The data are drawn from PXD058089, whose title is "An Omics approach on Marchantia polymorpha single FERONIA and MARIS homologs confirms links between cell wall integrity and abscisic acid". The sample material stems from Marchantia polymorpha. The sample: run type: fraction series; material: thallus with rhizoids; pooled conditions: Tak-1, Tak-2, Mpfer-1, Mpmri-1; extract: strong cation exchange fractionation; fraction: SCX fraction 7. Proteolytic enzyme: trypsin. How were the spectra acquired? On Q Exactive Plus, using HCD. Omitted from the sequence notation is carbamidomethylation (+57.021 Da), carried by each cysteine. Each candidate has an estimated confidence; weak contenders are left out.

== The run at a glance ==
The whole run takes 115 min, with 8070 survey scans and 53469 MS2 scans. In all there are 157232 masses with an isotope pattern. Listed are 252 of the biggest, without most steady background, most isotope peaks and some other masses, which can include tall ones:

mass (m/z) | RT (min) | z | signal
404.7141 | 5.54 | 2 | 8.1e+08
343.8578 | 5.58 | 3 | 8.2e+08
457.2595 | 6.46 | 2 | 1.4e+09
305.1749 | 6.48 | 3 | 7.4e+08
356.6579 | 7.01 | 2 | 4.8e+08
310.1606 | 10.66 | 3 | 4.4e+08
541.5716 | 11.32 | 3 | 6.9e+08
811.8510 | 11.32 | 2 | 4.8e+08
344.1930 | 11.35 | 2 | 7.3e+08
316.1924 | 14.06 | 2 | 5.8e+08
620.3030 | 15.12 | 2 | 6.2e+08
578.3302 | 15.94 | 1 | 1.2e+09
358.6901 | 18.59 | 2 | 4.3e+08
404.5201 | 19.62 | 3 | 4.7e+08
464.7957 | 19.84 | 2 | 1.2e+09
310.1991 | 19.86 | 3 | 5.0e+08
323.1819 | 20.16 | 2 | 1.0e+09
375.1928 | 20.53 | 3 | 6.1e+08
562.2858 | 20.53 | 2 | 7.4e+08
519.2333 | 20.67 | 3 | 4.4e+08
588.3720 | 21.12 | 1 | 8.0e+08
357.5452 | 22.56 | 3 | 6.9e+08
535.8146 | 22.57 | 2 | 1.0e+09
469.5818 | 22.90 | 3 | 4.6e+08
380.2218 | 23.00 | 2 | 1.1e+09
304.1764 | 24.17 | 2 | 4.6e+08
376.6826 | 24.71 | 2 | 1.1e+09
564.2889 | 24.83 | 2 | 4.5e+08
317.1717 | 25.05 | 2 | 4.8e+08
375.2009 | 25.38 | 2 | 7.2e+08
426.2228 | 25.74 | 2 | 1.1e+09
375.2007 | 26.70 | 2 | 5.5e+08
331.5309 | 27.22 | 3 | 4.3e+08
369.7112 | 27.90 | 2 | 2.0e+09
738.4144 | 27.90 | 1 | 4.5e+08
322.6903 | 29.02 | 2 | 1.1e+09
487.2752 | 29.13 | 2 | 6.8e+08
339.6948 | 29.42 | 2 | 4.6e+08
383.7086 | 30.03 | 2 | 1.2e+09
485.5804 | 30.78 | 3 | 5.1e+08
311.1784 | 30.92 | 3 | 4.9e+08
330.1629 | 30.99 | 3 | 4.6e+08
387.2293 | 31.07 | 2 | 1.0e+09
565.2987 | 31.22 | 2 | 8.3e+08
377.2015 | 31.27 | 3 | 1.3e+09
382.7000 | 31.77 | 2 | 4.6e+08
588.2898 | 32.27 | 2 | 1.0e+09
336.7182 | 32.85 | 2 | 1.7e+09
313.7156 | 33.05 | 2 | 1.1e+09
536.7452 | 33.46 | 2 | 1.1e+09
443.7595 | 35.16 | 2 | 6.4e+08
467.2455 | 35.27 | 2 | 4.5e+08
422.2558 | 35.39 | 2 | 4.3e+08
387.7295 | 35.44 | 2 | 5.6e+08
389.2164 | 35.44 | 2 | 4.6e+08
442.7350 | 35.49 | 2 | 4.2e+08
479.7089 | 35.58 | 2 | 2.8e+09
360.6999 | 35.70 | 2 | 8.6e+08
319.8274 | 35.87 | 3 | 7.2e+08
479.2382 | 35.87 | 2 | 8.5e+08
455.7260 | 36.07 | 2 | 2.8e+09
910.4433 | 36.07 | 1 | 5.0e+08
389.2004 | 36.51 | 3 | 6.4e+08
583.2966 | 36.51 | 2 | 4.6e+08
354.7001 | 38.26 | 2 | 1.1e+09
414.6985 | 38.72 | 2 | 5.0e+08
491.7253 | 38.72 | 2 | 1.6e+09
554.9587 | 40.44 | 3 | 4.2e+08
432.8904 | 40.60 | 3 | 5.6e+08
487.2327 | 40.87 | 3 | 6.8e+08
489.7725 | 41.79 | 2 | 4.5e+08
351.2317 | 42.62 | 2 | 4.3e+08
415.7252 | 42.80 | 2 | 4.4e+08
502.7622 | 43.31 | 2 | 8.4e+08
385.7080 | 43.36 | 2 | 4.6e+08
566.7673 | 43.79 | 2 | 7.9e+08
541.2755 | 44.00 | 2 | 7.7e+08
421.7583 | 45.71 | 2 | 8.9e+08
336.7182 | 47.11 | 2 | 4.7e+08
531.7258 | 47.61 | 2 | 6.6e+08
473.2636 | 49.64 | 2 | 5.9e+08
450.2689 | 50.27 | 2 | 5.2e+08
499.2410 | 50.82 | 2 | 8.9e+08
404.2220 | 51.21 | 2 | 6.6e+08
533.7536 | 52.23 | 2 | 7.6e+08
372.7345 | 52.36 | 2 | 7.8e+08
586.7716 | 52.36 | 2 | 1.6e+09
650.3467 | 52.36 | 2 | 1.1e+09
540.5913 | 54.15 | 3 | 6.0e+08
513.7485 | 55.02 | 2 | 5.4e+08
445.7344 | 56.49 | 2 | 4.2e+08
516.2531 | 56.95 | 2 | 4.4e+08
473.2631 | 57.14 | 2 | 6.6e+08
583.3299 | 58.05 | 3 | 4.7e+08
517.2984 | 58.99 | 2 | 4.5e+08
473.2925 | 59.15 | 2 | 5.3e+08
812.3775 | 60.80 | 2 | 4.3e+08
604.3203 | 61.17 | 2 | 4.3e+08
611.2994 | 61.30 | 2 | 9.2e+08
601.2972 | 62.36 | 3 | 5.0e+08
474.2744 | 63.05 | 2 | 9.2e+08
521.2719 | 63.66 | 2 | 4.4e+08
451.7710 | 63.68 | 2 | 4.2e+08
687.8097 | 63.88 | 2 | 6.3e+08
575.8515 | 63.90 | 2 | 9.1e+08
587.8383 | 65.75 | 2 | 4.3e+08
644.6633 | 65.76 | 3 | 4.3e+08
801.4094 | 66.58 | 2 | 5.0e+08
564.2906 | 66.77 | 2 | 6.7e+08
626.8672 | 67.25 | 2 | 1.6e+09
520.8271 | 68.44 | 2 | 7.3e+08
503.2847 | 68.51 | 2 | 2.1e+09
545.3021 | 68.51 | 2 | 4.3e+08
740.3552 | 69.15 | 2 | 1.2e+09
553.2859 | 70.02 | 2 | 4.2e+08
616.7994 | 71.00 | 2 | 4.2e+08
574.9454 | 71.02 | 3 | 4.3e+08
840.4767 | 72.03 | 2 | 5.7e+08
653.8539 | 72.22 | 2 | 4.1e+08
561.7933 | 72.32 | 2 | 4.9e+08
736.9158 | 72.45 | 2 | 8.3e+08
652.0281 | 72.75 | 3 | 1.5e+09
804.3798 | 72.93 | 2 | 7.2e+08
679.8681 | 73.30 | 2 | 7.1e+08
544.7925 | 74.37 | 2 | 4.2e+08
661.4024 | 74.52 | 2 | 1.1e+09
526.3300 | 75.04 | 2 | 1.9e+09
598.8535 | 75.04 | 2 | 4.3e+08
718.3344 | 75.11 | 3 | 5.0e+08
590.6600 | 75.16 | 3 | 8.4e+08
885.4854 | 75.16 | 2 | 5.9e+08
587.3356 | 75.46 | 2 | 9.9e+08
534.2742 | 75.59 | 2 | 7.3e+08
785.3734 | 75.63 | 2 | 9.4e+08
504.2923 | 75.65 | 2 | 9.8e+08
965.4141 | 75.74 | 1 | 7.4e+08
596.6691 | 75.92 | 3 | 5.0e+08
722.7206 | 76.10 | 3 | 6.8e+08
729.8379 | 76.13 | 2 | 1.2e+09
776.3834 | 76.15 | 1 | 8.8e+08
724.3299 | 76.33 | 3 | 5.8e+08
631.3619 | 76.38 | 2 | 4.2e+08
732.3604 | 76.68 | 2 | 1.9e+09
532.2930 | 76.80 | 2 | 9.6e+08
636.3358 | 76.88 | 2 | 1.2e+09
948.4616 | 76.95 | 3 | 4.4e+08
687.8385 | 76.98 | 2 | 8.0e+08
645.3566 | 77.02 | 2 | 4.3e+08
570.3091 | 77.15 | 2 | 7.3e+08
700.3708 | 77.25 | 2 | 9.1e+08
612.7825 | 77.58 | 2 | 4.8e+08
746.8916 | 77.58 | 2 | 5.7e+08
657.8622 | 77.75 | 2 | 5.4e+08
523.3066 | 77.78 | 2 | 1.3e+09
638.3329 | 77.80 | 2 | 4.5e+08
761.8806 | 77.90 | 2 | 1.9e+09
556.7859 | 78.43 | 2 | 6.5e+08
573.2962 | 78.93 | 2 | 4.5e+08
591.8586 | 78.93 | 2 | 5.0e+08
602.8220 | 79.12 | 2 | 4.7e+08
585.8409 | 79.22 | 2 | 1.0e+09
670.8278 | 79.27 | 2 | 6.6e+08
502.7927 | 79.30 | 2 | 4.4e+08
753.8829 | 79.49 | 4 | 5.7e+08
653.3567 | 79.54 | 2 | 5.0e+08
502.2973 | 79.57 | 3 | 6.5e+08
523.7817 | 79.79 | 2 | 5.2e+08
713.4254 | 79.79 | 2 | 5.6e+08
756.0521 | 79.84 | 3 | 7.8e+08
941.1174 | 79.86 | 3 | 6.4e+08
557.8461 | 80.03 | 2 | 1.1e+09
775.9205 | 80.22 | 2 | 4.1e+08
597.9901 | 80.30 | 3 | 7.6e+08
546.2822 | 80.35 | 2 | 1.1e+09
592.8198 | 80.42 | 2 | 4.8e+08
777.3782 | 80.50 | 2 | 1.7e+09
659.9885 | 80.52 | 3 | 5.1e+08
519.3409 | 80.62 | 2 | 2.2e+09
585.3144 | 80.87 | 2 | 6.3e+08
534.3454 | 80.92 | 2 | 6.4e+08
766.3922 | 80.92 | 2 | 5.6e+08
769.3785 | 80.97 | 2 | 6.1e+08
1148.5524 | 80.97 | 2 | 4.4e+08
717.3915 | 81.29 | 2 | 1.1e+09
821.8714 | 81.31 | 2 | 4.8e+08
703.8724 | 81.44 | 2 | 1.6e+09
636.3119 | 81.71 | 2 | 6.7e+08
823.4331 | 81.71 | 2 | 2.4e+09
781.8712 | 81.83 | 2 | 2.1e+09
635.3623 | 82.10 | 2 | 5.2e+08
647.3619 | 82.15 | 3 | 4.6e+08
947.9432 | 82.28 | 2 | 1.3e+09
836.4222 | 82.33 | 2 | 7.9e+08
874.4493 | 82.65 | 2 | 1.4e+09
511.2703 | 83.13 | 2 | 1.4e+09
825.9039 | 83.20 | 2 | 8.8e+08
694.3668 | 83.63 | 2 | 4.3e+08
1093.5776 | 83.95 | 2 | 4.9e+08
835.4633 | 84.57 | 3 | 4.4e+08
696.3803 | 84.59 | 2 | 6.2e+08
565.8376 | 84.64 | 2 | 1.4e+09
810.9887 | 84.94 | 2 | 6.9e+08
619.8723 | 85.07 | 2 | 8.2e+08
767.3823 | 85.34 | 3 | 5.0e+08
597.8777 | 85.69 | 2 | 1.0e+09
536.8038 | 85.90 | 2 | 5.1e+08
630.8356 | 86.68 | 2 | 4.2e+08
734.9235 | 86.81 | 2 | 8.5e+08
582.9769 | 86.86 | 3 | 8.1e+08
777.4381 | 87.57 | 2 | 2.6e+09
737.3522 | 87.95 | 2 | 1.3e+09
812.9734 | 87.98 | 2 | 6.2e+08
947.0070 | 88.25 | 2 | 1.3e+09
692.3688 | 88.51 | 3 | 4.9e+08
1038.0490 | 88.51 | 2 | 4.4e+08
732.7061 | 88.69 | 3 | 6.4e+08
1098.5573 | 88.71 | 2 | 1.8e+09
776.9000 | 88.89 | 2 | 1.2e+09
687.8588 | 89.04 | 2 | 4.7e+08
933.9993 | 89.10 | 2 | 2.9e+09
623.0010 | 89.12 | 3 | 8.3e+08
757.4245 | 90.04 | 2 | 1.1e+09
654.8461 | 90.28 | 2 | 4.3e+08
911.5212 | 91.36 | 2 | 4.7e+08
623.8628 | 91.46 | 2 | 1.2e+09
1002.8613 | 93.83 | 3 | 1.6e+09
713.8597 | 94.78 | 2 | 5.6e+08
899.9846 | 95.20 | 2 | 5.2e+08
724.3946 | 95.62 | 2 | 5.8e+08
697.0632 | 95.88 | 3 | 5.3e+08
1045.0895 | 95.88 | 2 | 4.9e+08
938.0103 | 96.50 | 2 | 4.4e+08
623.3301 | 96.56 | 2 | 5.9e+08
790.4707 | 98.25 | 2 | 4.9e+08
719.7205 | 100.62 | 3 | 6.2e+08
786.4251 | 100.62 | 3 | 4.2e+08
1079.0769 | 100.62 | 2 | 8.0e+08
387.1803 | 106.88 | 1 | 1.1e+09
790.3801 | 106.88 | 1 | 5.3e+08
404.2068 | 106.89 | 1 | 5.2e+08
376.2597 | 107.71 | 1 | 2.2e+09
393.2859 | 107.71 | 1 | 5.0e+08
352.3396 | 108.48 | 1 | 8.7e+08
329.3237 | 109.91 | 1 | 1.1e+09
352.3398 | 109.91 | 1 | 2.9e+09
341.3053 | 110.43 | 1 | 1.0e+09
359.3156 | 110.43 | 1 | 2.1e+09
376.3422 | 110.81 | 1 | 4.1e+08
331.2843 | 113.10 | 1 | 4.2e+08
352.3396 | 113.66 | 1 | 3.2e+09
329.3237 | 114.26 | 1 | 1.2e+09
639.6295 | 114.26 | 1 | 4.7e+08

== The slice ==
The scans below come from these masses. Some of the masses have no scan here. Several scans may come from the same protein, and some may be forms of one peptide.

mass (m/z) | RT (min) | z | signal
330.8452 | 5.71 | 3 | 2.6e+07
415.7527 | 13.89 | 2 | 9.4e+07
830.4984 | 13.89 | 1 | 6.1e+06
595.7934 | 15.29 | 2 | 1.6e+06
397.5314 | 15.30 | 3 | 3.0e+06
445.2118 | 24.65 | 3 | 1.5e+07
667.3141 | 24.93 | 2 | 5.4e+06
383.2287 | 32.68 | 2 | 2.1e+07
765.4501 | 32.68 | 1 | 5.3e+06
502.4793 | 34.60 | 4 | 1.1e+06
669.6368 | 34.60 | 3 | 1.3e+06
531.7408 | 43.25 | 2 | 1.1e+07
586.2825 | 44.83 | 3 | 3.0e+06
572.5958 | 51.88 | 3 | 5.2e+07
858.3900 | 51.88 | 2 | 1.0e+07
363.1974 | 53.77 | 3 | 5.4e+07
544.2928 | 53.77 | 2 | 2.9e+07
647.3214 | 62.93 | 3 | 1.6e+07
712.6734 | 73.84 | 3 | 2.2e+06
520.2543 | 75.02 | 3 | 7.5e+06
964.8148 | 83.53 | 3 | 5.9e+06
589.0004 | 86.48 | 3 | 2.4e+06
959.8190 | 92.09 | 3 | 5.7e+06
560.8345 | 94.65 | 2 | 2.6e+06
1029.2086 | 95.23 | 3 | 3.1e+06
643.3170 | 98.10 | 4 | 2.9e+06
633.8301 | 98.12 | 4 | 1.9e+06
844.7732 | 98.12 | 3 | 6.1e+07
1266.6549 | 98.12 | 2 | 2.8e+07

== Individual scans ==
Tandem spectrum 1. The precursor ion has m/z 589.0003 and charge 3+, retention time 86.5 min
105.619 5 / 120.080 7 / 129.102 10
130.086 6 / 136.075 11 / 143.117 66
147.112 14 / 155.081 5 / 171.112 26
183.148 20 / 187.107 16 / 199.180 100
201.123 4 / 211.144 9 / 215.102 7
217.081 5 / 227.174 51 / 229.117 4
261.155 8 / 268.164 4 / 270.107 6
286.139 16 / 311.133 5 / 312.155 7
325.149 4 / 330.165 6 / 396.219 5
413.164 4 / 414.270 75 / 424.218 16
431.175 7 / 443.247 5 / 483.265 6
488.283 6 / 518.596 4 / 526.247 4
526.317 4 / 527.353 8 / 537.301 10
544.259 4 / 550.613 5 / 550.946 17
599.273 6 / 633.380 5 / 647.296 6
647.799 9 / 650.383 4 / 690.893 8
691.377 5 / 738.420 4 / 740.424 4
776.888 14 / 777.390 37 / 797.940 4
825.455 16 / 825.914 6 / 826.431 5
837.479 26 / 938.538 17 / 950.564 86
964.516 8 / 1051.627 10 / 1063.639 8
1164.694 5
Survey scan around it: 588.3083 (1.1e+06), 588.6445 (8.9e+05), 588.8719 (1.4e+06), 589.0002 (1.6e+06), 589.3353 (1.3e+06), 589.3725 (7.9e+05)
Annotation: 147.11 y1, 261.16 y2, 488.28 y4, 738.42 y6, 825.46 y7, 938.54 y8, 1051.63 y9, 526.32 y9^2, 633.38 y11^2, 690.89 y12^2, 740.42 y13^2, 797.94 y14^2, 171.11 b2, 286.14 b3, 129.10 y1-H2O, 130.09 y1-NH3, 143.12 a2, 312.16 int(DTL-H2O), 330.17 int(DTL), 431.18 int(DVDT), 443.25 int(DTLI)
Top hit: GLDVDTLIISHIQVNK
Probability: 99%

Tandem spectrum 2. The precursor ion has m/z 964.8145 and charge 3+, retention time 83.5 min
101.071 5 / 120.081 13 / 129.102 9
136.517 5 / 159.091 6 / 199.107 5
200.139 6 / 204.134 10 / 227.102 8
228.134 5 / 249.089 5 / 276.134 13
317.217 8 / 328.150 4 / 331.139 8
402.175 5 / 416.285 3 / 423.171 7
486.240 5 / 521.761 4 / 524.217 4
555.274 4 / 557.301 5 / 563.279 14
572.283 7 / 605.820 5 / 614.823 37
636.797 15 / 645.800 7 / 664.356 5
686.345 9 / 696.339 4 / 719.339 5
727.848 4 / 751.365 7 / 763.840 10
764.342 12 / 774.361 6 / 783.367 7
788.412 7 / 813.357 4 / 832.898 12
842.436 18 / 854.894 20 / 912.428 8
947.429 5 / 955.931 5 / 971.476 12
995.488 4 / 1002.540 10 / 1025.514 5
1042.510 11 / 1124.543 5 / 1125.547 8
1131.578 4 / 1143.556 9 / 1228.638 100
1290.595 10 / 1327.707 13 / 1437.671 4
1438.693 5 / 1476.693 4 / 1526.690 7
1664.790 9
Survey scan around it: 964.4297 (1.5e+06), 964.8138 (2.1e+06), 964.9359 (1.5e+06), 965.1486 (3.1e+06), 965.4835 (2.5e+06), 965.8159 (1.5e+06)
Annotation: 204.13 y2, 317.22 y3, 416.29 y4, 788.41 y7, 1002.54 y9, 1131.58 y10, 1228.64 y11, 614.82 y11^2, 1327.71 y12, 664.36 y12^2, 557.30 b6, 686.35 b7, 842.44 b9, 971.48 b10, 486.24 b10^2, 1042.51 b11, 521.76 b11^2, 1143.56 b12, 572.28 b12^2, 1290.60 b13, 645.80 b13^2, 1437.67 b14, 719.34 b14^2, 783.37 b15^2, 1664.79 b16, 832.90 b16^2, 129.10 y1-H2O, 605.82 y11-H2O^2, 120.08 b3-H2O^2, 1125.55 b12-H2O, 563.28 b12-H2O^2, 636.80 b13-H2O^2, 774.36 b15-H2O^2, 199.11 int(PE-CO), 200.14 int(QV-CO), 227.10 int(PE), 228.13 int(QV), 249.09 int(TM(+15.99)), 276.13 int(FQ), 328.15 int(PET), 423.17 int(M(+15.99)FQ), 524.22 int(TM(+15.99)FQ), 555.27 int(PETLN), 101.07 Q immonium
Top hit: KGANSVEGVEATM(+15.99)FQVPETLNEEVLGK
Probability: 99%

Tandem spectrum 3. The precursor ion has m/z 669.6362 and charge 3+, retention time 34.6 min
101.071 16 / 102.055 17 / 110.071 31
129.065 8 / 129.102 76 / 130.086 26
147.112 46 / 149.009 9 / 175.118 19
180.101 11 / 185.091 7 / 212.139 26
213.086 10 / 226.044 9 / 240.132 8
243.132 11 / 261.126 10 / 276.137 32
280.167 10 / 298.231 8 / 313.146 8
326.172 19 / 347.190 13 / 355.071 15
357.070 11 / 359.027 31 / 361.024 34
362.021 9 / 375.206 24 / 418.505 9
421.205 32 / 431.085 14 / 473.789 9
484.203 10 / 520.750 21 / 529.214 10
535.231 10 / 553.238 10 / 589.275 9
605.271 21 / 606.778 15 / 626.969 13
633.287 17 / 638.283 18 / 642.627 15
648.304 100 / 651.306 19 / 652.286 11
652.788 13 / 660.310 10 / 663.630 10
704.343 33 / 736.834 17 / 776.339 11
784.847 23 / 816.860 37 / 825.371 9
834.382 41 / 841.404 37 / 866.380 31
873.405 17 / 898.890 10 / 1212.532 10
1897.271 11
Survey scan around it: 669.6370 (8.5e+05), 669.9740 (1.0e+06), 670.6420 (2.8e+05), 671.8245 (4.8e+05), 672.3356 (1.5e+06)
Annotation: 147.11 y1, 347.19 y3, 605.27 y5, 704.34 y6, 841.40 y7, 421.21 y7^2, 520.75 y9^2, 1212.53 y11, 606.78 y11^2, 736.83 y13^2, 816.86 y14^2, 276.14 b2, 375.21 b3, 535.23 b4, 484.20 b8^2, 652.29 b11^2, 866.38 b15^2, 129.10 y1-H2O, 130.09 y1-NH3, 784.85 y14-CH4SO^2, 212.14 b2-CH4SO, 648.30 p-CH4SO^3, 663.63 p-H2O^3, 261.13 int(M(+15.99)L), 101.07 Q immonium, 102.06 E immonium, 110.07 H immonium, 652.79 b11^2 isotope
Top hit: M(+15.99)KVCM(+15.99)LGDAQHVEEAEK
Probability: 99%

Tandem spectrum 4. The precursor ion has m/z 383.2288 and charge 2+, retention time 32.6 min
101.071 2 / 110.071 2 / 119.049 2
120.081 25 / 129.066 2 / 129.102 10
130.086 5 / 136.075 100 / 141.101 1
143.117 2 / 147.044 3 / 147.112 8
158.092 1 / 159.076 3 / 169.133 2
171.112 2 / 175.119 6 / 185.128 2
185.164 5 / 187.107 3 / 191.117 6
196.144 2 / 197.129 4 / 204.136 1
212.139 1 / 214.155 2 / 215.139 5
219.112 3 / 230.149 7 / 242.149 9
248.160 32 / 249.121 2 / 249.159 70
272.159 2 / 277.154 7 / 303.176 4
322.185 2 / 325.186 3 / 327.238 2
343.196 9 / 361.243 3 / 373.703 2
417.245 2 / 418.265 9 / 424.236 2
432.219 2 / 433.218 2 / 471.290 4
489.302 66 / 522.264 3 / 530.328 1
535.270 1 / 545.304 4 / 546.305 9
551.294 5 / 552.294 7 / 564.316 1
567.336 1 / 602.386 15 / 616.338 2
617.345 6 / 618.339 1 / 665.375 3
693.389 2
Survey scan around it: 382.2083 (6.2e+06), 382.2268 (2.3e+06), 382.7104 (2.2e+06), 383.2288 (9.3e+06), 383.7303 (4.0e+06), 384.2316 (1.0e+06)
Annotation: 147.11 y1, 248.16 y2, 361.24 y3, 418.27 y4, 489.30 y5, 602.39 y6, 277.15 b2, 129.10 y1-H2O, 130.09 y1-NH3, 230.15 y2-H2O, 471.29 y5-H2O, 249.16 a2, 101.07 int(AG-CO), 129.07 int(AG), 143.12 int(GI-CO), 171.11 int(GI), 185.13 int(IA), 197.13 int(IT-H2O), 215.14 int(IT), 242.15 int(IAG), 272.16 int(GIT), 343.20 int(AGIT), 136.08 Y immonium
Top hit: YIAGITK
Probability: 99%

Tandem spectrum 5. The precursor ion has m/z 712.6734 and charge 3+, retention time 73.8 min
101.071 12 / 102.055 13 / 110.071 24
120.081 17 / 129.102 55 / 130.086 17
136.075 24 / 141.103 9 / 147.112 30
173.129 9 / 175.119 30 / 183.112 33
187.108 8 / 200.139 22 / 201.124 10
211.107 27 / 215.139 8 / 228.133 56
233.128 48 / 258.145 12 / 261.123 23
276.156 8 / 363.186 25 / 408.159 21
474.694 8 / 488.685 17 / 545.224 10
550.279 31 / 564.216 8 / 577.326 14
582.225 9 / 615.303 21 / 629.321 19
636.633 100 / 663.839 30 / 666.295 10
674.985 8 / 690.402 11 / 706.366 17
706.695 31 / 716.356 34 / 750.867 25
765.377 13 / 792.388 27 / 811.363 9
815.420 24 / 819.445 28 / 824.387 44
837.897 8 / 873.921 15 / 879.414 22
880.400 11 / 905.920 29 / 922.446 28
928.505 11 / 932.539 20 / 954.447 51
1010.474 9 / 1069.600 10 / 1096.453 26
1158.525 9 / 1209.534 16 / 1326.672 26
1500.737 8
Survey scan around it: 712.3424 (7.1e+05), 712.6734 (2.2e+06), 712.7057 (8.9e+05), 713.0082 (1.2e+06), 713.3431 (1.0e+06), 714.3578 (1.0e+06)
Annotation: 147.11 y1, 276.16 y2, 363.19 y3, 577.33 y5, 690.40 y6, 819.45 y7, 932.54 y8, 1069.60 y9, 1326.67 y11, 663.84 y11^2, 1500.74 y13, 750.87 y13^2, 824.39 y14^2, 905.92 y15^2, 954.45 y16^2, 636.63 y16^3, 228.13 b2, 129.10 y1-H2O, 130.09 y1-NH3, 258.15 y2-H2O, 792.39 y14-CH4SO^2, 873.92 y15-CH4SO^2, 922.45 y16-CH4SO^2, 211.11 b2-NH3, 200.14 a2, 173.13 int(LS-CO), 183.11 int(LS-H2O), 201.12 int(LS), 215.14 int(LT), 233.13 int(PY-CO), 261.12 int(PY), 408.16 int(PYM(+15.99)), 582.23 int(PYM(+15.99)SS), 102.06 E immonium, 110.07 H immonium, 136.08 Y immonium
Top hit: INPYM(+15.99)SSPCHIELTLSEK selected as M+1
Probability: 90%

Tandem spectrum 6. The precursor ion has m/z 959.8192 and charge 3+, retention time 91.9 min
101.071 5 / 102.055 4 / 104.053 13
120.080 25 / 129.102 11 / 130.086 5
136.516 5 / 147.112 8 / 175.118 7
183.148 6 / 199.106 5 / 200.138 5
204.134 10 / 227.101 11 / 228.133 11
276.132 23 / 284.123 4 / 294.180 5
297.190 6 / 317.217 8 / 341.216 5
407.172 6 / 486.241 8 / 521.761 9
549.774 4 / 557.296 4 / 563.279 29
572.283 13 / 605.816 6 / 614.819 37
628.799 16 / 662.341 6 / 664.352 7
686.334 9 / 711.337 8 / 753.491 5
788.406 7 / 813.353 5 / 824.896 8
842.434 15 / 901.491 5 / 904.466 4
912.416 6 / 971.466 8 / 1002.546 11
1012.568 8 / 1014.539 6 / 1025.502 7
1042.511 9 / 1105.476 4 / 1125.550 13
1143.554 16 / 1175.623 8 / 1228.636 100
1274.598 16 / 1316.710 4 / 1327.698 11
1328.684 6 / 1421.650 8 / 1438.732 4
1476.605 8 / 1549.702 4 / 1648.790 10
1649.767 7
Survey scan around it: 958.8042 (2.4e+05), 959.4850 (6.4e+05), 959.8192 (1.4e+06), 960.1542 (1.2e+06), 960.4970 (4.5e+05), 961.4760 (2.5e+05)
Annotation: 147.11 y1, 204.13 y2, 317.22 y3, 788.41 y7, 901.49 y8, 1002.55 y9, 1228.64 y11, 614.82 y11^2, 1327.70 y12, 664.35 y12^2, 557.30 b6, 686.33 b7, 842.43 b9, 971.47 b10, 486.24 b10^2, 1042.51 b11, 521.76 b11^2, 1143.55 b12, 572.28 b12^2, 1274.60 b13, 1421.65 b14, 711.34 b14^2, 1549.70 b15, 1648.79 b16, 824.90 b16^2, 129.10 y1-H2O, 130.09 y1-NH3, 605.82 y11-H2O^2, 1438.73 y13-NH3, 120.08 b3-H2O^2, 1025.50 b11-NH3, 1125.55 b12-H2O, 563.28 b12-H2O^2, 628.80 b13-H2O^2, 199.11 int(PE-CO), 200.14 int(QV-CO), 227.10 int(PE), 228.13 int(QV), 276.13 int(FQ), 407.17 int(MFQ), 101.07 Q immonium, 102.06 E immonium, 104.05 M immonium
Top hit: KGANSVEGVEATMFQVPETLNEEVLGK selected as M+1
Probability: 99%

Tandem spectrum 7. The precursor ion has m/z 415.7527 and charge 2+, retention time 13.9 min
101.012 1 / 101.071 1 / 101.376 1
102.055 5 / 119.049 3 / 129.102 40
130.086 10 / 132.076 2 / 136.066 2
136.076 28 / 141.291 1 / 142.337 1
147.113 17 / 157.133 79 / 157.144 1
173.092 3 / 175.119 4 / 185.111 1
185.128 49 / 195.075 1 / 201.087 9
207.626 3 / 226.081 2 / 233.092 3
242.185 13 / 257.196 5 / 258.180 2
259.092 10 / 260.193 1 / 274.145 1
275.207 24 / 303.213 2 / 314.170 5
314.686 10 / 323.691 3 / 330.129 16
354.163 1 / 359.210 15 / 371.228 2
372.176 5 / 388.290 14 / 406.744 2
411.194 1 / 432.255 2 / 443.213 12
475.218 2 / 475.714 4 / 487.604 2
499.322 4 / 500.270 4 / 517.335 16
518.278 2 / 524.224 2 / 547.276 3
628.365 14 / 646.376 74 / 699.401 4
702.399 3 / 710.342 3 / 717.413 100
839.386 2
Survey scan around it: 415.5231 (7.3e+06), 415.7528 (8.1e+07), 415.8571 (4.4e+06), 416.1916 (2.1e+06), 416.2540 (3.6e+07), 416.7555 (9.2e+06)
Annotation: 147.11 y1, 275.21 y2, 388.29 y3, 517.34 y4, 646.38 y5, 323.69 y5^2, 717.41 y6, 359.21 y6^2, 185.13 b2, 314.17 b3, 443.21 b4, 129.10 y1-H2O, 130.09 y1-NH3, 257.20 y2-H2O, 258.18 y2-NH3, 499.32 y4-H2O, 628.37 y5-H2O, 314.69 y5-H2O^2, 699.40 y6-H2O, 157.13 a2, 406.74 p-H2O^2, 173.09 int(AE-CO), 201.09 int(AE), 242.19 int(IK), 259.09 int(EE), 330.13 int(AEE), 354.16 int(EEI-H2O), 371.23 int(EIK), 372.18 int(EEI), 500.27 int(EEIK), 102.06 E immonium
Top hit: LAEEIKK
Probability: 99%

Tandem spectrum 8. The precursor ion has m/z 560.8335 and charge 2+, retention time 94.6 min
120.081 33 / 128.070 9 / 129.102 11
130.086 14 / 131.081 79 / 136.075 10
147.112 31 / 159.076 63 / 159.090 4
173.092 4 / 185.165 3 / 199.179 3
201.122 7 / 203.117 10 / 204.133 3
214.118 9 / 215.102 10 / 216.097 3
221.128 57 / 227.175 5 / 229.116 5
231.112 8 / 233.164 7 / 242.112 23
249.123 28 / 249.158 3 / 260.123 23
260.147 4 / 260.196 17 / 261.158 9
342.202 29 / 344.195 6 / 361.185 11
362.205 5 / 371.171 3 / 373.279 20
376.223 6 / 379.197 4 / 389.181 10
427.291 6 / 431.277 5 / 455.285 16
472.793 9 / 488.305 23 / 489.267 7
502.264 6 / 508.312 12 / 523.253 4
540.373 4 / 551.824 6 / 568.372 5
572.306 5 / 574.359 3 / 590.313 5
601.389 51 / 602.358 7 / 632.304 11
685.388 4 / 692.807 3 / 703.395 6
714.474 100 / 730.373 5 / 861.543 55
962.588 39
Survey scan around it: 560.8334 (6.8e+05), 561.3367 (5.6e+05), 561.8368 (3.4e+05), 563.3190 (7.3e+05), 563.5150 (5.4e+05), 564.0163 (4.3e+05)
Annotation: 147.11 y1, 260.20 y2, 373.28 y3, 488.31 y4, 601.39 y5, 714.47 y6, 861.54 y7, 431.28 y7^2, 962.59 y8, 159.08 b2, 260.12 b3, 129.10 y1-H2O, 130.09 y1-NH3, 472.79 y8-H2O^2, 508.31 y9-H2O^2, 242.11 b3-H2O, 389.18 b4-H2O, 502.26 b5-H2O, 730.37 b7-H2O, 131.08 a2, 551.82 p-H2O^2, 173.09 int(AT), 199.18 int(LL-CO), 201.12 int(LD-CO), 221.13 int(TF-CO), 227.18 int(LL), 229.12 int(LD), 231.11 int(TF-H2O), 233.16 int(FL-CO), 249.12 int(TF), 261.16 int(FL), 342.20 int(LLD), 344.20 int(TFL-H2O), 362.21 int(TFL), 455.29 int(LLDL), 489.27 int(FLLD), 120.08 F immonium
Top hit: SATFLLDLLK
Probability: 99%

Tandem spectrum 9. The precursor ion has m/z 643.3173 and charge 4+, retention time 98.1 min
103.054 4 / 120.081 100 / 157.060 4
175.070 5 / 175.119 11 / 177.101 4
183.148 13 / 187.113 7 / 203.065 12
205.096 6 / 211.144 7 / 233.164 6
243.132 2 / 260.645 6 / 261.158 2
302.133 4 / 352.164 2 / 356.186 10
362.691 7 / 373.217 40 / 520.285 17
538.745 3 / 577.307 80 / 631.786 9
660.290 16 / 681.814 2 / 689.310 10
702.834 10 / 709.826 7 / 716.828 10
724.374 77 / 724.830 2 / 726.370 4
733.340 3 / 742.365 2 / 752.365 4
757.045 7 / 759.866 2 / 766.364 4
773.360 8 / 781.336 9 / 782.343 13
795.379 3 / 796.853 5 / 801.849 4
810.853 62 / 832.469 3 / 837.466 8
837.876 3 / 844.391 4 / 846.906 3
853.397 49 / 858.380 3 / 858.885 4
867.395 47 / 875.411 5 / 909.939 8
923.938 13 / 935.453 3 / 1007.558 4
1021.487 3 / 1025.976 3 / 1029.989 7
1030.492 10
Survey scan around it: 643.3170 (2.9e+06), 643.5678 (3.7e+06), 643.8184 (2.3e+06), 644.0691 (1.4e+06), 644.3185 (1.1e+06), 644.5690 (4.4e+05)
Annotation: 175.12 y1, 373.22 y3, 187.11 y3^2, 520.29 y4, 260.65 y4^2, 577.31 y5, 724.37 y6, 362.69 y6^2, 837.47 y7, 1007.56 y9, 1029.99 y19^2, 203.07 b2, 302.13 b3, 175.07 a2, 177.10 int(FG-CO), 183.15 int(PI-CO), 205.10 int(FG), 211.14 int(PI), 233.16 int(IF-CO), 243.13 int(IE), 261.16 int(IF), 352.16 int(FGF), 120.08 F immonium, 1030.49 y19^2 isotope
Top hit: SDVPIIESAQLADADGLIFGFPTR, carrying a calcium ion in place of two protons (+37.947 Da) at an undetermined site
Probability: 40%

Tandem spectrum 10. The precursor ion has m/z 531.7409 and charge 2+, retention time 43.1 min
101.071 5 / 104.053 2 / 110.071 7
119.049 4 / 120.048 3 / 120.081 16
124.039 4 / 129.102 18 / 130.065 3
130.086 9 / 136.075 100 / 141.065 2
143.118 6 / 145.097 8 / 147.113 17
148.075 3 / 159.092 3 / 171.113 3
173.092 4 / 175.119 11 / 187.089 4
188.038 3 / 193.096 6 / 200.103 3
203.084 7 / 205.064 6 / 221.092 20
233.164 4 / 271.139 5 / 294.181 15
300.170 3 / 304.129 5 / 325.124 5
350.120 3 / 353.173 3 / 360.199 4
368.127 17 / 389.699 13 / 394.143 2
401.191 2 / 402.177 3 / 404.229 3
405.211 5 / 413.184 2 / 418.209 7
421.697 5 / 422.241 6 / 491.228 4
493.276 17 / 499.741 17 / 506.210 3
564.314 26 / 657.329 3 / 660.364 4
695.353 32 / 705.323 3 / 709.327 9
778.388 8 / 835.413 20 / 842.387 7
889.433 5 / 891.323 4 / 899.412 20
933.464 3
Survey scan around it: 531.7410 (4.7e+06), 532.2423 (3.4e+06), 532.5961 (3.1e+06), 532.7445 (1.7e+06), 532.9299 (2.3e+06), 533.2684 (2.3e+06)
Annotation: 147.11 y1, 294.18 y2, 422.24 y3, 493.28 y4, 564.31 y5, 695.35 y6, 842.39 y7, 421.70 y7^2, 899.41 y8, 221.09 b2, 368.13 b3, 129.10 y1-H2O, 130.09 y1-NH3, 404.23 y3-H2O, 405.21 y3-NH3, 778.39 y7-CH4SO, 389.70 y7-CH4SO^2, 413.18 y7-NH3^2, 835.41 y8-CH4SO, 304.13 b3-CH4SO, 350.12 b3-H2O, 193.10 a2, 499.74 p-CH4SO^2, 200.10 int(AQ), 203.08 int(MA), 205.06 int(GM(+15.99)), 271.14 int(AAQ), 402.18 int(MAAQ), 418.21 int(AAQF), 101.07 Q immonium, 104.05 M immonium, 120.08 F immonium, 136.08 Y immonium
Top hit: YGM(+15.99)MAAQFK
Probability: 99%

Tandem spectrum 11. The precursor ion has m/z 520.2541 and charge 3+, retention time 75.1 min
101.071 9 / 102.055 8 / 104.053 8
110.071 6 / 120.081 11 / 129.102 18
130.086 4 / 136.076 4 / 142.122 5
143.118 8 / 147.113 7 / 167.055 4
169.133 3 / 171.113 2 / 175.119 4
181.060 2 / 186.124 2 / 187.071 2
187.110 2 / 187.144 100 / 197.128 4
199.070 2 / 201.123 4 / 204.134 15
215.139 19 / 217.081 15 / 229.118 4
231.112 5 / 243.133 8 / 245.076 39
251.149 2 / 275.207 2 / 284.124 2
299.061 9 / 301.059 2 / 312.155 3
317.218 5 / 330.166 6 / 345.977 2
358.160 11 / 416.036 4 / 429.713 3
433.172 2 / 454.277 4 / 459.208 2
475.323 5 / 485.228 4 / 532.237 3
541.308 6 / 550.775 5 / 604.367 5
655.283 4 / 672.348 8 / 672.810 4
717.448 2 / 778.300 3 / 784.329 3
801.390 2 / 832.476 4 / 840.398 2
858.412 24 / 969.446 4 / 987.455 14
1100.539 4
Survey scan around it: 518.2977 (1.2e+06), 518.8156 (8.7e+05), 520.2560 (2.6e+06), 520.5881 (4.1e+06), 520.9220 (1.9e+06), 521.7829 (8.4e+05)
Annotation: 147.11 y1, 275.21 y2, 475.32 y4, 604.37 y5, 717.45 y6, 832.48 y7, 433.17 b4, 129.10 y1-H2O, 130.09 y1-NH3, 532.24 b5-CH4SO, 102.06 E immonium, 104.05 M immonium, 136.08 Y immonium
Top hit: M(+15.99)GLDYMDIESLKK
Probability: 70%
Other possibilities: MGLDYM(+15.99)DIESLKK, 20%
The fragments leave the site open.
Looks chimeric with: TIDELEGEMSHLGK (3+), giving 204.13 y2, 215.14 b2, 317.22 y3, 330.17 b3, 454.28 y4, 459.21 b4, 541.31 y5, 672.35 y6, 801.39 y7, 858.41 y8, 987.46 y9, 1100.54 y10

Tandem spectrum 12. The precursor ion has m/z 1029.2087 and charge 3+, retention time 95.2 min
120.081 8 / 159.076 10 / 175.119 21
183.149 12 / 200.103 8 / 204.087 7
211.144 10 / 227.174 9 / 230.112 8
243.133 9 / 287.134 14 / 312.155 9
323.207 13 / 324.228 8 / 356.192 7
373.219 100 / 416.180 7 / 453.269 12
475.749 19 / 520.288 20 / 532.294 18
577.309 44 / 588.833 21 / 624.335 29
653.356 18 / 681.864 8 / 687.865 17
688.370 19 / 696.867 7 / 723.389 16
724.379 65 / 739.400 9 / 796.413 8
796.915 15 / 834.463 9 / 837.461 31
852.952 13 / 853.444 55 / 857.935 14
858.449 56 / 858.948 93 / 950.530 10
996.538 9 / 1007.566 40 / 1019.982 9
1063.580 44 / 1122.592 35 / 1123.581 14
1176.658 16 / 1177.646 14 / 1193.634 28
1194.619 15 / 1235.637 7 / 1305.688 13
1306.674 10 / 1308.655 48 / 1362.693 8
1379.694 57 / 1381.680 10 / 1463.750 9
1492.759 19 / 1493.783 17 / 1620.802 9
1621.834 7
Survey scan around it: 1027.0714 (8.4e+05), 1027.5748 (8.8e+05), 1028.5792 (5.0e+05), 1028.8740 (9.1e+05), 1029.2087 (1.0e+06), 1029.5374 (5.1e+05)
Annotation: 175.12 y1, 373.22 y3, 520.29 y4, 577.31 y5, 724.38 y6, 837.46 y7, 950.53 y8, 1007.57 y9, 1122.59 y10, 1193.63 y11, 1308.66 y12, 1379.69 y13, 1492.76 y14, 159.08 b2, 230.11 b3, 853.44 b9, 475.75 b10^2, 1063.58 b11, 532.29 b11^2, 1176.66 b12, 588.83 b12^2, 1305.69 b13, 653.36 b13^2, 696.87 b14^2, 1463.75 b15, 796.41 b16^2, 852.95 b17^2, 356.19 y3-NH3, 687.87 b14-H2O^2, 723.39 b15-H2O^2, 183.15 int(PI-CO), 200.10 int(AQ), 211.14 int(PI), 227.17 int(II), 243.13 int(IE), 287.13 int(SAQ), 312.16 int(DVP), 323.21 int(PPK), 324.23 int(PII), 416.18 int(ESAQ), 453.27 int(PIIE), 624.34 int(PPKSDV), 120.08 F immonium, 688.37 b14-H2O^2 isotope, 796.92 b16^2 isotope
Top hit: TGAPPKSDVPIIESAQLADADGLIFGFPTR selected as M+2
Probability: 99%

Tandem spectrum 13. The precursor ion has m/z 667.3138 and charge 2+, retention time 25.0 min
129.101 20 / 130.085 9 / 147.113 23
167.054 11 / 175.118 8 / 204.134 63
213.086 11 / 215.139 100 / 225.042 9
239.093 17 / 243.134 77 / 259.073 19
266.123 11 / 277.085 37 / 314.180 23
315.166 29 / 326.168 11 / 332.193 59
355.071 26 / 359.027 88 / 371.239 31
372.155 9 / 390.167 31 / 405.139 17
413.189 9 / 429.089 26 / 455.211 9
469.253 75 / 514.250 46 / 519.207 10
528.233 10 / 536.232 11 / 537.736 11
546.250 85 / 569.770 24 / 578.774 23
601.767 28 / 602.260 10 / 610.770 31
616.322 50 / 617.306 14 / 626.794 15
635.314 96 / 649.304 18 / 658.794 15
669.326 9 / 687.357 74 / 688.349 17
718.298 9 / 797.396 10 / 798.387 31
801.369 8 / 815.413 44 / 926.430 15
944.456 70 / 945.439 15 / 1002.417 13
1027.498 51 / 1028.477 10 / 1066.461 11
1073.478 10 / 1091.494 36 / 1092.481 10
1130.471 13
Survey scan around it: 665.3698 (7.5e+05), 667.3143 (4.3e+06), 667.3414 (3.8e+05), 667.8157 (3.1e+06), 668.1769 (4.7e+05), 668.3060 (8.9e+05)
Annotation: 147.11 y1, 204.13 y2, 332.19 y3, 469.25 y4, 616.32 y5, 687.36 y6, 815.41 y7, 944.46 y8, 1091.49 y9, 546.25 y9^2, 610.77 y10^2, 243.13 b2, 390.17 b3, 519.21 b4, 718.30 b6, 1002.42 b8, 129.10 y1-H2O, 130.09 y1-NH3, 314.18 y3-H2O, 315.17 y3-NH3, 798.39 y7-NH3, 1027.50 y9-CH4SO, 1073.48 y9-H2O, 514.25 y9-CH4SO^2, 537.74 y9-NH3^2, 578.77 y10-CH4SO^2, 601.77 y10-H2O^2, 602.26 y10-NH3^2, 326.17 b3-CH4SO, 372.16 b3-H2O, 455.21 b4-CH4SO, 215.14 a2, 635.31 p-CH4SO^2, 658.79 p-NH3^2, 259.07 int(EM(+15.99)-H2O), 266.12 int(HQ), 277.09 int(EM(+15.99))
Top hit: LEM(+15.99)EQAFHQGK
Probability: 99%

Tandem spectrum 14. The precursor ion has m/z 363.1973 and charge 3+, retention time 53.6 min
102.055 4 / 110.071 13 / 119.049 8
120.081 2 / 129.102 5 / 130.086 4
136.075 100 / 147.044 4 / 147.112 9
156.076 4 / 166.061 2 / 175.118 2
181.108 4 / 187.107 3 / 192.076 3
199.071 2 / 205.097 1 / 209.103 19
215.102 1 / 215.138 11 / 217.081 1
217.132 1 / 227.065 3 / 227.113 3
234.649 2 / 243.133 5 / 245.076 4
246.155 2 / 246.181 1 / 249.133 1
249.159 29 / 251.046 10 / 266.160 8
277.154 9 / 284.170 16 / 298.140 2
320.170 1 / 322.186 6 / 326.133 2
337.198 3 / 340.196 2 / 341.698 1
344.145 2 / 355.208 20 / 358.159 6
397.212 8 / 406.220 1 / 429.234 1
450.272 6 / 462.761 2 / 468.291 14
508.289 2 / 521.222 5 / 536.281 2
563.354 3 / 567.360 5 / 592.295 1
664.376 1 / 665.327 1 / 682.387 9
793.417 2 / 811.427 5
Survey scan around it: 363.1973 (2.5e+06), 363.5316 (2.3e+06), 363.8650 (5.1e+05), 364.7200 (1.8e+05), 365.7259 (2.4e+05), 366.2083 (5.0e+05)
Annotation: 147.11 y1, 284.17 y2, 355.21 y3, 468.29 y4, 234.65 y4^2, 567.36 y5, 682.39 y6, 341.70 y6^2, 811.43 y7, 406.22 y7^2, 462.76 y8^2, 277.15 b2, 521.22 b4, 129.10 y1-H2O, 130.09 y1-NH3, 266.16 y2-H2O, 337.20 y3-H2O, 664.38 y6-H2O, 793.42 y7-H2O, 397.21 y7-H2O^2, 249.16 a2, 181.11 int(AH-CO), 187.11 int(DV-CO), 209.10 int(AH), 215.10 int(DV), 215.14 int(LE-CO), 217.08 int(ED-CO), 227.07 int(ED-H2O), 243.13 int(LE), 245.08 int(ED), 322.19 int(LAH), 326.13 int(EDV-H2O), 344.15 int(EDV), 358.16 int(LED), 102.06 E immonium, 110.07 H immonium, 136.08 Y immonium
Top hit: YLEDVLAHK
Probability: 99%

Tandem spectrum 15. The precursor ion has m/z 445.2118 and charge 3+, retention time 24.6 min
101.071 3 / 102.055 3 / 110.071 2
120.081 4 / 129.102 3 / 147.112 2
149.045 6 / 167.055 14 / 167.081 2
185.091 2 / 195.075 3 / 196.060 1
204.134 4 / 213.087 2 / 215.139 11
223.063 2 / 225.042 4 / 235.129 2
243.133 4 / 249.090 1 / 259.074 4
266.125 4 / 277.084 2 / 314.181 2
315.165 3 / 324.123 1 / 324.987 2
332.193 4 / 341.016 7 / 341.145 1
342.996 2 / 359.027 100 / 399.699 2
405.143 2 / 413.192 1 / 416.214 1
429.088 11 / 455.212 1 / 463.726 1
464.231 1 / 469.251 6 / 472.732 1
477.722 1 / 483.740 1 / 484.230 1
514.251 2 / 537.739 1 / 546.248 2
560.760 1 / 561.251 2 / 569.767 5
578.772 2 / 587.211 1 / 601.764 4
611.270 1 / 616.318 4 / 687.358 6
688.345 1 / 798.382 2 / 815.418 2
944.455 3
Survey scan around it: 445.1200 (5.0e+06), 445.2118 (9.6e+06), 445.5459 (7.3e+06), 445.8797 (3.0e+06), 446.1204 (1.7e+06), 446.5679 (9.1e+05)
The same neutral mass as scan 13, at another charge and at about the same time. Recurring here: scan 13's y2, y3, y4, y5, y6, y7, y8 and y9^2.
Annotation: 147.11 y1, 204.13 y2, 332.19 y3, 469.25 y4, 235.13 y4^2, 616.32 y5, 687.36 y6, 815.42 y7, 944.46 y8, 472.73 y8^2, 546.25 y9^2, 243.13 b2, 129.10 y1-H2O, 314.18 y3-H2O, 315.17 y3-NH3, 798.38 y7-NH3, 399.70 y7-NH3^2, 463.73 y8-H2O^2, 514.25 y9-CH4SO^2, 537.74 y9-NH3^2, 601.76 y10-H2O^2, 455.21 b4-CH4SO, 215.14 a2, 405.14 int(M(+15.99)EQ), 413.19 int(FHQ), 484.23 int(QAFH), 101.07 Q immonium, 102.06 E immonium, 110.07 H immonium, 120.08 F immonium, 464.23 y8-H2O^2 isotope
Top hit: LEM(+15.99)EQAFHQGK
Probability: 99%

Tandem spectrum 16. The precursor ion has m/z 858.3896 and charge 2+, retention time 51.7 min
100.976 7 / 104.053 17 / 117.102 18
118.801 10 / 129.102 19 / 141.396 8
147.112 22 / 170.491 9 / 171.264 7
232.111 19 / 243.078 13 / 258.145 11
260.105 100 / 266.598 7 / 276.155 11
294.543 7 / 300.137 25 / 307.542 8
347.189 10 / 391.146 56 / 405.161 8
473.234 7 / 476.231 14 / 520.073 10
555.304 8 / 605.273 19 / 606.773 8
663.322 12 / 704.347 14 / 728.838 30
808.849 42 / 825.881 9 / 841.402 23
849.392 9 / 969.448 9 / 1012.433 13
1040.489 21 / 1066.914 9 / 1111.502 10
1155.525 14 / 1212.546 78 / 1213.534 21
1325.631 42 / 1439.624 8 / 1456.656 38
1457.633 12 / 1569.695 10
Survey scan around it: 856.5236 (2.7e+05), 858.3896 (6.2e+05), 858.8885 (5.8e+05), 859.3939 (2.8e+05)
Against scan 3, the neutral mass is about 291.12 Da lighter. The peaks in common include scan 3's y1, y3, y5, y6, y7, y11 and y11^2.
Annotation: 147.11 y1, 276.16 y2, 347.19 y3, 476.23 y4, 605.27 y5, 704.35 y6, 841.40 y7, 969.45 y8, 1040.49 y9, 1155.53 y10, 1212.55 y11, 606.77 y11^2, 1325.63 y12, 663.32 y12^2, 1456.66 y13, 728.84 y13^2, 808.85 y14^2, 260.11 b2, 391.15 b3, 1012.43 b9, 1111.50 b10, 1569.70 b14, 129.10 y1-H2O, 258.15 y2-H2O, 1439.62 y13-NH3, 232.11 a2, 849.39 p-H2O^2, 405.16 int(CML), 104.05 M immonium
Top hit: VCMLGDAQHVEEAEK
Probability: 99%

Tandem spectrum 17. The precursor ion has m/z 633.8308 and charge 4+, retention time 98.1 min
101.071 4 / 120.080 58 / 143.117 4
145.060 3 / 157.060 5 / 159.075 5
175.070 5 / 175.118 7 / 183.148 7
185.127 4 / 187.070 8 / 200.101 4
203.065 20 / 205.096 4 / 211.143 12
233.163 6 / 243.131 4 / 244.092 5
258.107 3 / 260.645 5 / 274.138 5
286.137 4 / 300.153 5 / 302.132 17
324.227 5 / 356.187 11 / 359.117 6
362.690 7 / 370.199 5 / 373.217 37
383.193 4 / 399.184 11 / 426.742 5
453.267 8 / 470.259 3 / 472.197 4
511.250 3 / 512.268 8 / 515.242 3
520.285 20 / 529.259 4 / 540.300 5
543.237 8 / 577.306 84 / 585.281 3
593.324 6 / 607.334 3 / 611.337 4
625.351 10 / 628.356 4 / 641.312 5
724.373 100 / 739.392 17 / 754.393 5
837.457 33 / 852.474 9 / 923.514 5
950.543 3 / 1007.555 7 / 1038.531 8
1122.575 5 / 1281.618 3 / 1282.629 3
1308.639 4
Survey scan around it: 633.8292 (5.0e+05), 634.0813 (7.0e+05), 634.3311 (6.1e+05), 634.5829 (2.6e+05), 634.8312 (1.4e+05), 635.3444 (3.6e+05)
Annotation: 175.12 y1, 373.22 y3, 520.29 y4, 260.65 y4^2, 577.31 y5, 724.37 y6, 362.69 y6^2, 837.46 y7, 950.54 y8, 1007.56 y9, 1308.64 y12, 203.07 b2, 302.13 b3, 399.18 b4, 512.27 b5, 625.35 b6, 754.39 b7, 356.19 y3-NH3, 175.07 a2, 274.14 a3, 159.08 int(SA), 183.15 int(PI-CO), 185.13 int(LA), 187.07 int(AD), 200.10 int(AQ), 205.10 int(FG), 211.14 int(PI), 243.13 int(IE), 244.09 int(ADG), 258.11 int(ADA), 286.14 int(DGL), 300.15 int(LAD), 324.23 int(PII), 359.12 int(DADG), 453.27 int(PIIE), 540.30 int(PIIES), 611.34 int(PIIESA), 101.07 Q immonium, 120.08 F immonium
Top hit: SDVPIIESAQLADADGLIFGFPTR
Probability: 99%

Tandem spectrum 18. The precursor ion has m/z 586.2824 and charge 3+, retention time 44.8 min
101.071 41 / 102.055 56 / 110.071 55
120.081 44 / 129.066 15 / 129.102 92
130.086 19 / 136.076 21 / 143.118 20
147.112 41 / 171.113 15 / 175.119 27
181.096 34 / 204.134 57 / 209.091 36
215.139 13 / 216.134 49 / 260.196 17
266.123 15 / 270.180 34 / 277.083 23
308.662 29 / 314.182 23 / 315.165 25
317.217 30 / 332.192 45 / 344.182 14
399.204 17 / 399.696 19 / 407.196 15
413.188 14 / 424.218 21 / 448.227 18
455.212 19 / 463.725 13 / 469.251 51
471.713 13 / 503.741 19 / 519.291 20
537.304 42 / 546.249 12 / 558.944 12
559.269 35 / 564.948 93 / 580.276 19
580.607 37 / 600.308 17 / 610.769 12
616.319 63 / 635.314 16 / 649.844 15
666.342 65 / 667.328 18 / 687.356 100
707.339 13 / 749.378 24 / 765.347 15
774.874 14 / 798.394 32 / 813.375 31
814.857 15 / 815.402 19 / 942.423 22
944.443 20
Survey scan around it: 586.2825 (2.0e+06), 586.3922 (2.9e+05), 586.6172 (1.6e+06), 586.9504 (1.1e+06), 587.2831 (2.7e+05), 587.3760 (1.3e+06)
Relative to scan 15, the neutral mass is about 423.21 Da heavier. Shared peaks include scan 15's y1, y2, y3, y4, y5, y6 and y9^2. Shifted by that mass: scan 15's b2 to 666.34 (b6 here).
Annotation: 147.11 y1, 204.13 y2, 332.19 y3, 469.25 y4, 616.32 y5, 308.66 y5^2, 687.36 y6, 344.18 y6^2, 546.25 y9^2, 610.77 y10^2, 774.87 y13^2, 209.09 b2, 424.22 b4, 537.30 b5, 666.34 b6, 813.38 b7, 407.20 b7^2, 942.42 b8, 471.71 b8^2, 129.10 y1-H2O, 130.09 y1-NH3, 314.18 y3-H2O, 315.17 y3-NH3, 798.39 y7-NH3, 399.70 y7-NH3^2, 463.73 y8-H2O^2, 519.29 b5-H2O, 749.38 b7-CH4SO, 181.10 a2, 564.95 p-CH4SO^3, 580.28 p-H2O^3, 580.61 p-NH3^3, 216.13 int(SK), 266.12 int(HQ), 277.08 int(EM(+15.99)), 101.07 Q immonium, 102.06 E immonium, 110.07 H immonium, 120.08 F immonium
Top hit: (-17.03)-QPSKLEM(+15.99)EQAFHQGK
Probability: 99%

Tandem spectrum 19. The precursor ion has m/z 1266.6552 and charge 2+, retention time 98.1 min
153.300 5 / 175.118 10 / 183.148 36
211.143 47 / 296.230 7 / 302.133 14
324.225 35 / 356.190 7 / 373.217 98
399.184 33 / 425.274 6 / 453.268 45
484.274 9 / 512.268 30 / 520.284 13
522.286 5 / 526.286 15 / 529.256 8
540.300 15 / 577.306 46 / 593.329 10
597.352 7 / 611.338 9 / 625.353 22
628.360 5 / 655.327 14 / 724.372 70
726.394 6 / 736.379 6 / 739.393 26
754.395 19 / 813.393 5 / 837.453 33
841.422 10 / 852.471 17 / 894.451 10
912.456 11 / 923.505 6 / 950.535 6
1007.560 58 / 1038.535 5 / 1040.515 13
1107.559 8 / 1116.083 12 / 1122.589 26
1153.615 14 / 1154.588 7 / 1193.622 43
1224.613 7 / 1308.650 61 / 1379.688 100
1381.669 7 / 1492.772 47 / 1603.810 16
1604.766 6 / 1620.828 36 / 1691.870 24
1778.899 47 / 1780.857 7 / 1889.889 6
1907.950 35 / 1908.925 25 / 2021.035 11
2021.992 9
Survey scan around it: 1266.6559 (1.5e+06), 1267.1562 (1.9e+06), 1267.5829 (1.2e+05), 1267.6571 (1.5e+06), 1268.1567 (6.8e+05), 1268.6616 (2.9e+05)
Same neutral mass as scan 17, at another charge and at about the same time. Recurring here: that scan's y3, y4, y5, y6, y7, y8, y9 and y12.
Annotation: 175.12 y1, 373.22 y3, 520.28 y4, 577.31 y5, 724.37 y6, 837.45 y7, 950.54 y8, 1007.56 y9, 1122.59 y10, 1193.62 y11, 1308.65 y12, 1379.69 y13, 1492.77 y14, 1620.83 y15, 1691.87 y16, 1778.90 y17, 1907.95 y18, 2021.04 y19, 1116.08 y21^2, 302.13 b3, 399.18 b4, 512.27 b5, 625.35 b6, 754.40 b7, 841.42 b8, 912.46 b9, 1040.52 b10, 356.19 y3-NH3, 1603.81 y15-NH3, 1107.56 y21-NH3^2, 736.38 b7-H2O, 894.45 b9-H2O, 484.27 a5, 726.39 a7, 183.15 int(PI-CO), 211.14 int(PI), 324.23 int(PII), 453.27 int(PIIE), 540.30 int(PIIES), 611.34 int(PIIESA)
Top hit: SDVPIIESAQLADADGLIFGFPTR
Probability: 99%

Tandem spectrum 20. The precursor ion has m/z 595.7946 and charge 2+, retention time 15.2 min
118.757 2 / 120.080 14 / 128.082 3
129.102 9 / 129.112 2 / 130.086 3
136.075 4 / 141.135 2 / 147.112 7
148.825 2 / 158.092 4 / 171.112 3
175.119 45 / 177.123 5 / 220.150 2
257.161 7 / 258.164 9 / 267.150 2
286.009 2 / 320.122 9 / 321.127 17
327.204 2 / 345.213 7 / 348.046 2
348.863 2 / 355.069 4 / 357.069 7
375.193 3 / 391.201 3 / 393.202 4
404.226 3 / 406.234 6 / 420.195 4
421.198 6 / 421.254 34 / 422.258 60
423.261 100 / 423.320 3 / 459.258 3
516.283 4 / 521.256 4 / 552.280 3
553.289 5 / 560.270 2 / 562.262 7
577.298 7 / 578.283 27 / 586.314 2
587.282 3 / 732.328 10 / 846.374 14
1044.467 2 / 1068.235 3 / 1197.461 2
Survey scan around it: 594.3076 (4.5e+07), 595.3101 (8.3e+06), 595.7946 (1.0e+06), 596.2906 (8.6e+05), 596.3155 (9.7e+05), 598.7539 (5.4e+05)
Annotation: 147.11 y1, 345.21 y3, 459.26 y4, 391.20 b3, 732.33 b6, 846.37 b7, 1044.47 b9, 129.10 y1-H2O, 130.09 y1-NH3, 327.20 y3-H2O, 587.28 p-NH3^2, 129.11 R immonium, 136.08 Y immonium
Top hit: YAREPDNPTK
Probability: 90%

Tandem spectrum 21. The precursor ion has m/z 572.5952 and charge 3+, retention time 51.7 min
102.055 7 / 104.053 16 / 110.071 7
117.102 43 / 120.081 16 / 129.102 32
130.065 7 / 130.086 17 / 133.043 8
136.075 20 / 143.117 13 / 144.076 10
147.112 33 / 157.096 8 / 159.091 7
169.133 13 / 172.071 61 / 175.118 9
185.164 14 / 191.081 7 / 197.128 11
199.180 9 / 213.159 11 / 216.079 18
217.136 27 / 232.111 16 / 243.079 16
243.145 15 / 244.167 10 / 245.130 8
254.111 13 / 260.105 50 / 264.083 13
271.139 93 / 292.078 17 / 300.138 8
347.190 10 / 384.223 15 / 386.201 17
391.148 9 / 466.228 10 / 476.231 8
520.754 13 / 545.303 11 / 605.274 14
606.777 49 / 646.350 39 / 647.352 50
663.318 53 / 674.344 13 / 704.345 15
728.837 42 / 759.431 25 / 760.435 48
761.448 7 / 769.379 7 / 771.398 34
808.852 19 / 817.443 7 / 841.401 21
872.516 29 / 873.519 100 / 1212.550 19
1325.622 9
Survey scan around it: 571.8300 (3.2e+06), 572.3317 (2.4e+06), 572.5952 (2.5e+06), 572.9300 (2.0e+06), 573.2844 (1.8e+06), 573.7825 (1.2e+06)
The same neutral mass as scan 16, at another charge and at about the same time. Recurring here: that scan's y6, y7, y11, y11^2, y12, y12^2, y13^2 and y14^2.
Annotation: 147.11 y1, 347.19 y3, 476.23 y4, 605.27 y5, 704.35 y6, 841.40 y7, 520.75 y9^2, 1212.55 y11, 606.78 y11^2, 1325.62 y12, 663.32 y12^2, 728.84 y13^2, 808.85 y14^2, 260.11 b2, 391.15 b3, 129.10 y1-H2O, 130.09 y1-NH3, 232.11 a2, 102.06 E immonium, 104.05 M immonium, 110.07 H immonium, 133.04 C(cam) immonium
Top hit: VCMLGDAQHVEEAEK
Probability: 99%
Looks chimeric with: NGVLIGNQSLK (2+), giving 172.07 b2, 271.14 b3, 384.22 b4, 646.35 y6, 759.43 y7, 872.52 y8

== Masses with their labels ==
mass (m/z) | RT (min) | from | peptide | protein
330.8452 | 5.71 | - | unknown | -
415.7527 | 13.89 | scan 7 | LAEEIKK | NAD(P)H dehydrogenase (quinone) (A0A176WHV2)
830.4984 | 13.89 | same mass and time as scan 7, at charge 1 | LAEEIKK | NAD(P)H dehydrogenase (quinone) (A0A176WHV2)
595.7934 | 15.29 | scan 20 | YAREPDNPTK | Uncharacterized protein (A0A176WFA4)
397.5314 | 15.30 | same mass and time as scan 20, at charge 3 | YAREPDNPTK | Uncharacterized protein (A0A176WFA4)
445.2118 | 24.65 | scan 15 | LEM(+15.99)EQAFHQGK | NAD(P)H dehydrogenase (quinone) (A0A176WHV2)
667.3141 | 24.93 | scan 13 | LEM(+15.99)EQAFHQGK | NAD(P)H dehydrogenase (quinone) (A0A176WHV2)
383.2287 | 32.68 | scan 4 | YIAGITK | NAD(P)H dehydrogenase (quinone) (A0A176WHV2)
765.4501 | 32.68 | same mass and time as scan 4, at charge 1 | YIAGITK | NAD(P)H dehydrogenase (quinone) (A0A176WHV2)
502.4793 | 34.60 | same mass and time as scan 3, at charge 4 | M(+15.99)KVCM(+15.99)LGDAQHVEEAEK | Ribosomal protein (A0A176W390)
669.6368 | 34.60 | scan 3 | M(+15.99)KVCM(+15.99)LGDAQHVEEAEK | Ribosomal protein (A0A176W390)
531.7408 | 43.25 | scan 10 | YGM(+15.99)MAAQFK | NAD(P)H dehydrogenase (quinone) (A0A176WHV2)
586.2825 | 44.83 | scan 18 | (-17.03)-QPSKLEM(+15.99)EQAFHQGK | NAD(P)H dehydrogenase (quinone) (A0A176WHV2)
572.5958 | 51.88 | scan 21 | VCMLGDAQHVEEAEK | Ribosomal protein (A0A176W390)
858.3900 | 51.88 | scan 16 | VCMLGDAQHVEEAEK | Ribosomal protein (A0A176W390)
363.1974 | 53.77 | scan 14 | YLEDVLAHK | Uncharacterized protein (A0A176WFA4)
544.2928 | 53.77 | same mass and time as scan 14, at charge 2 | YLEDVLAHK | Uncharacterized protein (A0A176WFA4)
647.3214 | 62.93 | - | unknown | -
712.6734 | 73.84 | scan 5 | INPYM(+15.99)SSPCHIELTLSEK selected as M+1 | Uncharacterized protein (A0A176WFA4)
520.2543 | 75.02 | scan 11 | M(+15.99)GLDYMDIESLKK (site uncertain) | Ribosomal protein (A0A176W390)
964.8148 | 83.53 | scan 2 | KGANSVEGVEATM(+15.99)FQVPETLNEEVLGK | NAD(P)H dehydrogenase (quinone) (A0A176WHV2)
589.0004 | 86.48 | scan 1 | GLDVDTLIISHIQVNK | Uncharacterized protein (A0A176WFA4)
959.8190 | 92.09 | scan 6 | KGANSVEGVEATMFQVPETLNEEVLGK selected as M+1 | NAD(P)H dehydrogenase (quinone) (A0A176WHV2)
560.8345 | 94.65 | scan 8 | SATFLLDLLK | Uncharacterized protein (A0A176WFA4)
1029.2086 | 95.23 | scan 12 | TGAPPKSDVPIIESAQLADADGLIFGFPTR selected as M+2 | NAD(P)H dehydrogenase (quinone) (A0A176WHV2)
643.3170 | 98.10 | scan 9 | SDVPIIESAQLADADGLIFGFPTR + a calcium ion in place of two protons (+37.947 Da) (site open) (only a guess) | NAD(P)H dehydrogenase (quinone) (A0A176WHV2), if the peptide is right
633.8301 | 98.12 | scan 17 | SDVPIIESAQLADADGLIFGFPTR | NAD(P)H dehydrogenase (quinone) (A0A176WHV2)
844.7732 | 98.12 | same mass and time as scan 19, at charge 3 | SDVPIIESAQLADADGLIFGFPTR | NAD(P)H dehydrogenase (quinone) (A0A176WHV2)
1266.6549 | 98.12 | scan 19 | SDVPIIESAQLADADGLIFGFPTR | NAD(P)H dehydrogenase (quinone) (A0A176WHV2)

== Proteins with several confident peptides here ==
- Scans 1, 5, 8, 14 and 20: 5 peptides of Uncharacterized protein (AXG93_2018s1220, A0A176WFA4). These scans cover residues 4-13, 47-55, 88-97, 107-122 and 137-154 of its 183 residues.
- Scans 2, 4, 6, 7, 10, 12, 13, 15, 17, 18 and 19: 8 peptides of NAD(P)H dehydrogenase (quinone) (AXG93_4085s1300, A0A176WHV2). These scans cover residues 19-90 and 176-197 of its 204 residues. Scan 9 may belong here too.
- Scans 3, 11, 16 and 21: 3 peptides of Ribosomal protein (AXG93_1440s1070, A0A176W390). These scans cover residues 171-200 of its 325 residues.